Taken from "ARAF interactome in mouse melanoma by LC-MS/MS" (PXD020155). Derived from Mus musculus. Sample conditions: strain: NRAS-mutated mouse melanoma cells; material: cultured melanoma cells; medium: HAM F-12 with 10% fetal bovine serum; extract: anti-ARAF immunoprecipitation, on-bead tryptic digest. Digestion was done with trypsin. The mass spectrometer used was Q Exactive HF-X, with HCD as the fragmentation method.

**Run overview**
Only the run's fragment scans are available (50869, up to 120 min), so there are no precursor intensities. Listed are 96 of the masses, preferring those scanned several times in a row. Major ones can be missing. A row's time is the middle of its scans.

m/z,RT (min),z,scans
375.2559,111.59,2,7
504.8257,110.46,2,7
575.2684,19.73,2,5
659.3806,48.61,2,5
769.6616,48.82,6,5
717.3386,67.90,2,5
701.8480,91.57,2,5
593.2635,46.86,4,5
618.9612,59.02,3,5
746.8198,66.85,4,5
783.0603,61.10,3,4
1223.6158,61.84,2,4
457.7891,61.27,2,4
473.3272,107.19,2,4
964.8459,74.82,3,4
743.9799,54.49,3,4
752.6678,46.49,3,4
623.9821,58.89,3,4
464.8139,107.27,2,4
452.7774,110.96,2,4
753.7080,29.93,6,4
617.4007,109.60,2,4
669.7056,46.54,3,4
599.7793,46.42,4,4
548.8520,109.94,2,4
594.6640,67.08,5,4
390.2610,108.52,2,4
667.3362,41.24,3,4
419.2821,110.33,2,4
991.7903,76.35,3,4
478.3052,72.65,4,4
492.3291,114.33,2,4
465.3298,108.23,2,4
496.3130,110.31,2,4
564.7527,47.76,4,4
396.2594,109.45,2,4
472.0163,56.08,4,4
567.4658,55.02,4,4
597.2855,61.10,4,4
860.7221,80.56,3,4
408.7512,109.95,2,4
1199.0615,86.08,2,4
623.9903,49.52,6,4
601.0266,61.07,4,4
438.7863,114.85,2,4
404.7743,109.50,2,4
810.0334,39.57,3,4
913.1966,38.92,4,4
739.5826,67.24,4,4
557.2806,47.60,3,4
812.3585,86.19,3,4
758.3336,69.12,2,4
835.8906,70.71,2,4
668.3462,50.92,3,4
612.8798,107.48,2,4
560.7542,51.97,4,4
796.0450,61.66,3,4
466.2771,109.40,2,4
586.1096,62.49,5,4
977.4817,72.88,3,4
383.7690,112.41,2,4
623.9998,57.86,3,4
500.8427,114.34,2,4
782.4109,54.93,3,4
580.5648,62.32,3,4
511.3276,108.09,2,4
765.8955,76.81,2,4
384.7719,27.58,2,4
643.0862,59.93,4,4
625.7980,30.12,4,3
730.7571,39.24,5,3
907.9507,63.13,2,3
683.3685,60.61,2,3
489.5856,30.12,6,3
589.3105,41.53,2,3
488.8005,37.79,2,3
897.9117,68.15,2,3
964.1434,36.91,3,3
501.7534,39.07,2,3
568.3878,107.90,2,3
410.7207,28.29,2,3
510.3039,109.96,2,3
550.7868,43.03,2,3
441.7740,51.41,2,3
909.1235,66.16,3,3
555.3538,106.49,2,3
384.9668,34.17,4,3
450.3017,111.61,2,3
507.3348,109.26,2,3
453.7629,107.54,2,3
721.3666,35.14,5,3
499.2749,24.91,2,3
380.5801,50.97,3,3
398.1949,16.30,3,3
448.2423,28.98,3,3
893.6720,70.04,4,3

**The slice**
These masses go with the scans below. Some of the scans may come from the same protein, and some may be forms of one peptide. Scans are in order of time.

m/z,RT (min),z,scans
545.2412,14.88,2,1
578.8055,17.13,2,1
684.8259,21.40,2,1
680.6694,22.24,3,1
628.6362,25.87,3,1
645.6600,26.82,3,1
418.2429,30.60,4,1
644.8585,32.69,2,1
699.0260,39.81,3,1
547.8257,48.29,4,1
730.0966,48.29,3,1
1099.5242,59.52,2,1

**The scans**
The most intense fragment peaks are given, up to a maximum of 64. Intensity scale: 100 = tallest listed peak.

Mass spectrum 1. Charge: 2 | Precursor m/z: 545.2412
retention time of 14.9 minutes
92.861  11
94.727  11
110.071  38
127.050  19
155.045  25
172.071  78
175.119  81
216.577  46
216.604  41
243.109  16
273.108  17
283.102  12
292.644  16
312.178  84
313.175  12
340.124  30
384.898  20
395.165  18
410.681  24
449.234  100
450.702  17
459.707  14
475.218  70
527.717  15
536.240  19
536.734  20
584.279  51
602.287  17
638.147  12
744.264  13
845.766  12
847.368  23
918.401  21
Interpreted peaks:
- y(3), 449.234
- y(2), 312.178
- y(1), 175.119
- b(2), 172.071
- immonium H, 110.071
- b(5)-NH3, 340.124
- b(2)-NH3, 155.045
- y(7), 847.368
- y(8), 918.401
- precursor-NH3^2, 536.734
- precursor-H2O^2, 536.240
- b(3), 243.109
- y(8)^2, 459.707
- b(4)-NH3, 283.102
Proposed sequence: GNAGGM(ox)HHHR
Match probability: 0.95
Protein: Large ribosomal subunit protein uL15 (Rpl27a, P14115)

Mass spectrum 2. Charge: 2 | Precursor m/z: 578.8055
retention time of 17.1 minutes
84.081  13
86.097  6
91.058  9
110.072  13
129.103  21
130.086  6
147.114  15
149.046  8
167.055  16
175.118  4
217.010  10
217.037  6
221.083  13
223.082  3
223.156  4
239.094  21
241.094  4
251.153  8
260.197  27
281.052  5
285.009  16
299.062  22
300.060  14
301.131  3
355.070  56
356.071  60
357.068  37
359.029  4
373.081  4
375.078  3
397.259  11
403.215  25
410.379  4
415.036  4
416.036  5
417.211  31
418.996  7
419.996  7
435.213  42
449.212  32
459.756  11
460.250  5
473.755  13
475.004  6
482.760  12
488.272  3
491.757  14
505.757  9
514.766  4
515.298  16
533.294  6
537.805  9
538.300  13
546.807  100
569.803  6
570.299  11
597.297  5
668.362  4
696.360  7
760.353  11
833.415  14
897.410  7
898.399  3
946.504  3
Interpreted peaks:
- precursor-CH4SO^2, 546.807
- b(7)^2, 449.212
- y(2), 260.197
- a(2), 129.103
- y(1), 147.114
- b(7)-CH4SO, 833.415
- immonium K-NH3, 84.081
- immonium H, 110.072
- b(6), 760.353
- precursor-NH3^2, 570.299
- y(3), 397.259
- b(8)^2, 505.757
- b(6)-CH4SO, 696.360
- b(7), 897.410
- precursor-H2O^2, 569.803
- y(1)-NH3, 130.086
- b(5)-CH4SO, 533.294
- immonium L/I, 86.097
- b(5), 597.297
- b(8)-CH4SO, 946.504
Proposed sequence: VGM(ox)RHYHLK
Match probability: 0.98
Protein: Large ribosomal subunit protein uL15 (Rpl27a, P14115)

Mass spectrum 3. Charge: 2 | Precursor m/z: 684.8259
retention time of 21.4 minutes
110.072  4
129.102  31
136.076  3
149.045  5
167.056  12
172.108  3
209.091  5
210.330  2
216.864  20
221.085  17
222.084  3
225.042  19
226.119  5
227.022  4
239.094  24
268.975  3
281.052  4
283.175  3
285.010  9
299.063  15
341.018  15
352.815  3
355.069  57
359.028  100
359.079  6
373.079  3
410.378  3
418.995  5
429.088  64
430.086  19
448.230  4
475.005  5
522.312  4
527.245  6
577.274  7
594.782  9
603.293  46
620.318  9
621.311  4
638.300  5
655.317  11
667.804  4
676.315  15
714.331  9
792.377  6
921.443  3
Interpreted peaks:
- precursor-NH3^2, 676.315
- y(5), 655.317
- b(6), 714.331
- b(5), 577.274
- y(6), 792.377
- y(5)-NH3, 638.300
- b(4), 448.230
- immonium H, 110.072
- immonium Y, 136.076
Proposed sequence: GAYREHPYGRY
Match probability: 0.90
Protein: KH domain-containing, RNA-binding, signal transduction-associated protein 1 (Khdrbs1, Q60749)

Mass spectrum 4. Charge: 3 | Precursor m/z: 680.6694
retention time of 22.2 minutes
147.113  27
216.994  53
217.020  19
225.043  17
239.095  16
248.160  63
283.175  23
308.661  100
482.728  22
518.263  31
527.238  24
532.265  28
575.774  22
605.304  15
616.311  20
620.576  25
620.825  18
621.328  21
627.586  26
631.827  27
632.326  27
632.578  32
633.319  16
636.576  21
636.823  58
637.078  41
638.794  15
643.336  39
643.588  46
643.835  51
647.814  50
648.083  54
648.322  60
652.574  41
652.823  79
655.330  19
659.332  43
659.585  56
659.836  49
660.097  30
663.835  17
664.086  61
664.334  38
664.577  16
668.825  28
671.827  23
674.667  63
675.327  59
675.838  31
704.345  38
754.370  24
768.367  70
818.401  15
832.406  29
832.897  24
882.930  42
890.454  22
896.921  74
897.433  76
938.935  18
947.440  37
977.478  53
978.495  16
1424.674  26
Interpreted peaks:
- b(5)^2, 308.661
- b(17)^2, 896.921
- b(15)^2, 768.367
- y(2), 248.160
- precursor-H2O^3, 674.667
- b(13)^2 isotope, 648.322
- y(9), 977.478
- b(13)^2, 647.814
- b(14)^2, 704.345
- b(18)^2, 947.440
- b(16)^2, 832.406
- b(10)^2, 532.265
- y(1), 147.113
- y(14), 1424.674
- y(8), 890.454
- b(11)^2, 575.774
- b(9)^2, 482.728
- b(5), 616.311
- b(18)-NH3^2, 938.935
- y(5), 633.319
- b(13)-H2O^2, 638.794
Proposed sequence: RRSTDSSSSVSGSLQQETK
Match probability: 0.99
Protein: Caspase activity and apoptosis inhibitor 1 (Caap1, Q8VDY9)

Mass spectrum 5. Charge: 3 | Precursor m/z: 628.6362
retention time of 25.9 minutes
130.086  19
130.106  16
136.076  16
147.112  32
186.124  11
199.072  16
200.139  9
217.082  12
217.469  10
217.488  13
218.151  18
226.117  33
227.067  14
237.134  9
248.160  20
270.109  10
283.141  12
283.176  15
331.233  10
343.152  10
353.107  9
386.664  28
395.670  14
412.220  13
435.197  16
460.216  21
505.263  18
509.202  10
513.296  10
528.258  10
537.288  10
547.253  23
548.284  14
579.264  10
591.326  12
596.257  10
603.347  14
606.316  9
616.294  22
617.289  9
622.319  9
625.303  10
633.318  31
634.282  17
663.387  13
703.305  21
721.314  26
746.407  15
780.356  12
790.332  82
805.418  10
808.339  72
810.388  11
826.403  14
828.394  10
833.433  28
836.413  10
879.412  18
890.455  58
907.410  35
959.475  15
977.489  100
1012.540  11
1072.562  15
Against scan 4, this peptide measures about 156.10 Da lighter. Shared peaks include scan 4's y(1), y(2), y(5), y(8) and y(9). Shifted by that mass: that scan's b(5) to 460.216 (b(4) here).
Interpreted peaks:
- y(9), 977.489
- b(8)-H2O, 790.332
- b(8), 808.339
- y(8), 890.455
- b(9), 907.410
- y(1), 147.112
- y(5), 633.318
- y(7), 833.433
- b(7), 721.314
- b(5), 547.253
- y(5)-NH3, 616.294
- b(4), 460.216
- b(7)-H2O, 703.305
- y(2), 248.160
- y(1)-NH3, 130.086
- a(9), 879.412
- y(4), 505.263
- b(6), 634.282
- int. TD-H2O, 199.072
- y(9)-H2O, 959.475
- y(6), 746.407
- b(8)-H2O^2, 395.670
- int. TD, 217.082
- b(13)-H2O^2, 617.289
Proposed sequence: RSTDSSSSVSGSLQQETK
Match probability: 0.99
Protein: Caspase activity and apoptosis inhibitor 1 (Caap1, Q8VDY9)

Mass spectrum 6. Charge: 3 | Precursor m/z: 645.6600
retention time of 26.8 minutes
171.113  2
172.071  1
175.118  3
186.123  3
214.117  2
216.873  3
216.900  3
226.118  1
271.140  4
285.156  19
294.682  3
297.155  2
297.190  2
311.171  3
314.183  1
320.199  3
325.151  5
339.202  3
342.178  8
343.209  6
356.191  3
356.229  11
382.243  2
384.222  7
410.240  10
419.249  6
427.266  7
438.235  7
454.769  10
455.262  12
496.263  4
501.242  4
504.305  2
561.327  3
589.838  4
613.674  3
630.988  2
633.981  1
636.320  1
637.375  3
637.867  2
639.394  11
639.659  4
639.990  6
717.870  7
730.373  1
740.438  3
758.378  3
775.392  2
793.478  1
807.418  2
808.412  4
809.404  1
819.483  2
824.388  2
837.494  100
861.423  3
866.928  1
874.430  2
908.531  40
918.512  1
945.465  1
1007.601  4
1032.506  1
Interpreted peaks:
- y(14)^2, 717.870
- precursor-NH3^3, 639.990
- precursor-H2O^3, 639.659
- b(5), 501.242
- y(5)^2, 294.682
- y(1), 175.118
- y(17)^2, 861.423
- b(8), 758.378
- b(17)^2, 824.388
- y(8)-NH3, 874.430
- y(10)-NH3, 1032.506
Proposed sequence: GRTADGSLQSASSEGSRLR
Match probability: 0.90
Protein: Fragile X messenger ribonucleoprotein 1 (Fmr1, P35922)
Apparently also in the isolation window: LGNVAPTPAKPAR (2+), giving b(2) 171.113, b(3) 285.156, y(3) 343.209, b(4) 384.222, b(5) 455.262, y(6) 639.394, y(7) 740.438, y(8) 837.494, y(9) 908.531, y(10) 1007.601

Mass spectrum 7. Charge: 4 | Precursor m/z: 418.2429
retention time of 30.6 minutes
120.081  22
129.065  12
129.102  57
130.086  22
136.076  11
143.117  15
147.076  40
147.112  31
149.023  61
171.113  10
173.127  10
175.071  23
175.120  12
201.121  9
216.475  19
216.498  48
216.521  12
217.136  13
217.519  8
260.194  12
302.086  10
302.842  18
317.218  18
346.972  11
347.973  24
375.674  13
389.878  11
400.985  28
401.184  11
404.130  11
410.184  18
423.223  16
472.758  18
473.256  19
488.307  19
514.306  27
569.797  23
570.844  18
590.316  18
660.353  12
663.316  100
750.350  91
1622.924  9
Interpreted peaks:
- y(1)-H2O, 129.102
- y(1), 147.112
- y(1)-NH3, 130.086
- y(8)^2 isotope, 473.256
- y(8)^2, 472.758
- y(7)^2, 423.223
- y(5), 660.353
- immonium Y, 136.076
Proposed sequence: KGIVQSIVGQGYHRK
Match probability: 0.75
Other candidates: something else, 0.25
Protein: CCR4-NOT transcription complex subunit 10 (Cnot10, Q8BH15), if the peptide is right

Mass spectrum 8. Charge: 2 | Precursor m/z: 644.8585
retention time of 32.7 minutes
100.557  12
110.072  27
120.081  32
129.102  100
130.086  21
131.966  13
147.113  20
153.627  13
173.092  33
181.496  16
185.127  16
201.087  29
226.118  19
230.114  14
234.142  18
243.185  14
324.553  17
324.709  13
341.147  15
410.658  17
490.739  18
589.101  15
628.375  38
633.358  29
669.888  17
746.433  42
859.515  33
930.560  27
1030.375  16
Interpreted peaks:
- y(1)-H2O, 129.102
- y(7), 746.433
- a(2), 173.092
- y(8), 859.515
- y(6), 633.358
- b(2), 201.087
- y(9), 930.560
- y(1)-NH3, 130.086
- y(1), 147.113
- y(2), 234.142
- b(4)-H2O, 341.147
- int. SAA, 230.114
Proposed sequence: AESAALIEAAKSK
Match probability: 0.99
Protein: CCR4-NOT transcription complex subunit 10 (Cnot10, Q8BH15)

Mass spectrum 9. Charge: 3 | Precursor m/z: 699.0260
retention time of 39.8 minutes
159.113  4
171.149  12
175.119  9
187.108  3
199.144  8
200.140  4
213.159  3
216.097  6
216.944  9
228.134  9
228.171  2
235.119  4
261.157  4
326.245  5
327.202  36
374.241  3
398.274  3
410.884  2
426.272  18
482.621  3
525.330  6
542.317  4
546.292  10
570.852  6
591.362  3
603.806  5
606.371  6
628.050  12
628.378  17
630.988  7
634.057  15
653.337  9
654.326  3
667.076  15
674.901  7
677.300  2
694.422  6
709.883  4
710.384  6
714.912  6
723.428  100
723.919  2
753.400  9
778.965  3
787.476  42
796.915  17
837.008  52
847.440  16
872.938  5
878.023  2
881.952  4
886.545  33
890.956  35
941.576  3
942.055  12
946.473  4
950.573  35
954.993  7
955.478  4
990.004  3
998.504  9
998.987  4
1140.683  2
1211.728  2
Interpreted peaks:
- y(17)^2, 890.956
- y(15)^2, 796.915
- y(16)^2, 847.440
- y(10)^2, 546.292
- y(12)^2, 653.337
- y(14)^2, 753.400
- y(19)^2, 998.504
- y(1), 175.119
- y(18)^2, 954.993
- y(13)^2 isotope, 710.384
- y(11)^2, 603.806
- y(18)-NH3^2, 946.473
- a(2), 159.113
- y(13)^2, 709.883
- y(17)-H2O^2, 881.952
- b(2), 187.108
Proposed sequence: VSQSTSSLVDTSVSTTSRPR
Match probability: 0.99
Protein: Patatin-like phospholipase domain-containing protein 6 (Pnpla6, Q3TRM4)

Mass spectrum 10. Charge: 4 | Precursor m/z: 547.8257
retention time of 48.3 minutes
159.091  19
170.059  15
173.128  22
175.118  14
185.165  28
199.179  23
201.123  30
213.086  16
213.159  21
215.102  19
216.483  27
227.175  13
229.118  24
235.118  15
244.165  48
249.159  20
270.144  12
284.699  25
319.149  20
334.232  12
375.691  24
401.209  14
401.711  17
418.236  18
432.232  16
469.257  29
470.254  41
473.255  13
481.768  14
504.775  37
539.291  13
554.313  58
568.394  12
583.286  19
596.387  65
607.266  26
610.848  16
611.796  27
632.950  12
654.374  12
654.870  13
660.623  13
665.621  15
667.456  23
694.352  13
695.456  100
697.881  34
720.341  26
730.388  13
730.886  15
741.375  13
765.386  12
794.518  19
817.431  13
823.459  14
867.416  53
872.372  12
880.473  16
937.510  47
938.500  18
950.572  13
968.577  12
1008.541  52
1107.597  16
Interpreted peaks:
- b(6), 695.456
- b(5), 596.387
- y(11)^2, 554.313
- y(10), 1008.541
- y(2), 244.165
- y(9), 937.510
- y(4), 470.254
- y(10)^2, 504.775
- y(14)^2, 697.881
- int. SI, 201.123
- y(9)^2, 469.257
- int. VL-CO, 185.165
- a(6), 667.456
- int. SI-CO, 173.128
- int. VL, 213.159
- b(7), 794.518
- y(12)^2, 610.848
- y(8), 880.473
- y(11), 1107.597
- y(8)-NH3^2, 432.232
- y(7), 823.459
- b(9)-H2O, 950.572
- y(13)^2 isotope, 654.870
- y(13)^2, 654.374
- b(9), 968.577
Proposed sequence: VQRVLVVSSIVAGGPQKPEPK
Match probability: 0.99
Protein: Fragile X messenger ribonucleoprotein 1 (Fmr1, P35922)

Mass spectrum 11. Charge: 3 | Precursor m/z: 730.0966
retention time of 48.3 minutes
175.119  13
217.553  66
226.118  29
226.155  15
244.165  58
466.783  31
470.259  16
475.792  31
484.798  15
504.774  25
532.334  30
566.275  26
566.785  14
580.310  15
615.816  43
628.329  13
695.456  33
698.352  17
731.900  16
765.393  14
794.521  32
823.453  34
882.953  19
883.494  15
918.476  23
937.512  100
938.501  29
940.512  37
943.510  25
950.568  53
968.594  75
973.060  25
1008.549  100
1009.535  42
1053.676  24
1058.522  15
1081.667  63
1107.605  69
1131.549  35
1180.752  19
The same neutral mass as scan 10, in a different charge state and at about the same time. The peaks in common include that scan's b(9), y(2), y(4), y(7), y(9), y(10), y(10)^2 and y(11).
Interpreted peaks:
- y(10), 1008.549
- y(9), 937.512
- b(9), 968.594
- y(11), 1107.605
- b(10), 1081.667
- y(2), 244.165
- b(9)-H2O, 950.568
- y(7), 823.453
- b(6), 695.456
- b(7), 794.521
- b(9)-H2O^2, 475.792
- b(10)-H2O^2, 532.334
- int. PQ, 226.118
- b(19)^2, 973.060
- y(10)^2, 504.774
- a(10), 1053.676
- b(11), 1180.752
- y(4), 470.259
- int. PQKPE, 580.310
- y(2)-H2O, 226.155
- b(9)^2, 484.798
Proposed sequence: VQRVLVVSSIVAGGPQKPEPK
Match probability: 0.90
Protein: Fragile X messenger ribonucleoprotein 1 (Fmr1, P35922)

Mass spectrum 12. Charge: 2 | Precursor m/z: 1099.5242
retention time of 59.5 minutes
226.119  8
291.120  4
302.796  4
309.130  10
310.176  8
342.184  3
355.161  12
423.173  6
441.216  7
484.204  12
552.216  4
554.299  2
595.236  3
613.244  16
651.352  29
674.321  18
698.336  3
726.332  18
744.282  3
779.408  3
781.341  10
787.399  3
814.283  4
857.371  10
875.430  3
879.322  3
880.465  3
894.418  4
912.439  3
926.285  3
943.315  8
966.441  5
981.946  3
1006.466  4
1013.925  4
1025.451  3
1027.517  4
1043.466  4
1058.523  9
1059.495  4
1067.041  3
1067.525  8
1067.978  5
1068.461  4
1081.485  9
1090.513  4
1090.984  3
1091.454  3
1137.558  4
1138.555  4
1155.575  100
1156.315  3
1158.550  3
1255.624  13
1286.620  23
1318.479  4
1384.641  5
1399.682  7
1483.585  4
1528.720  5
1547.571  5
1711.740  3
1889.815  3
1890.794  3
Interpreted peaks:
- y(11), 1155.575
- y(12), 1286.620
- y(6), 674.321
- int. PQEEEI, 726.332
- int. PQEEE, 613.244
- int. PQE, 355.161
- int. PQEE, 484.204
- b(7)-H2O, 781.341
- y(10), 1058.523
- int. PQ, 226.119
- y(13), 1399.682
- y(14), 1528.720
- y(11)-NH3, 1138.555
- y(18)^2, 1006.466
- b(9), 1043.466
- b(8)-H2O, 894.418
- precursor-H2O^2, 1090.513
- y(11)-H2O, 1137.558
- b(9)-H2O, 1025.451
- int. IMP, 342.184
- b(8), 912.439
- y(7), 787.399
Proposed sequence: SVPQEEEIMPPSSLPSNNSR
Match probability: 0.90
Protein: Fragile X messenger ribonucleoprotein 1 (Fmr1, P35922)

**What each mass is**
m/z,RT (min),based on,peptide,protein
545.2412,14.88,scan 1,GNAGGM(ox)HHHR,Rpl27a
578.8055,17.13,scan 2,VGM(ox)RHYHLK,Rpl27a
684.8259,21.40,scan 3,GAYREHPYGRY,Khdrbs1
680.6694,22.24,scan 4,RRSTDSSSSVSGSLQQETK,Caap1
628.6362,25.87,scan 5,RSTDSSSSVSGSLQQETK,Caap1
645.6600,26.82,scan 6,GRTADGSLQSASSEGSRLR,Fmr1
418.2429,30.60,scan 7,KGIVQSIVGQGYHRK (uncertain),"Cnot10, if the peptide is right"
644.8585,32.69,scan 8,AESAALIEAAKSK,Cnot10
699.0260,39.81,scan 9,VSQSTSSLVDTSVSTTSRPR,Pnpla6
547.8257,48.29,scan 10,VQRVLVVSSIVAGGPQKPEPK,Fmr1
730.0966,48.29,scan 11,VQRVLVVSSIVAGGPQKPEPK,Fmr1
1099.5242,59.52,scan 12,SVPQEEEIMPPSSLPSNNSR,Fmr1

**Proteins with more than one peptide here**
- Scans 1 and 2: 2 peptides of Large ribosomal subunit protein uL15 (Rpl27a, P14115). These scans cover residues 33-42 and 56-64 of its 148 residues.
- Scans 4 and 5: 2 peptides of Caspase activity and apoptosis inhibitor 1 (Caap1, Q8VDY9). These scans cover residues 66-84 of its 356 residues.
- Scans 6, 10, 11 and 12: 3 peptides of Fragile X messenger ribonucleoprotein 1 (Fmr1, P35922). These scans cover residues 325-344, 372-392 and 570-588 of its 614 residues.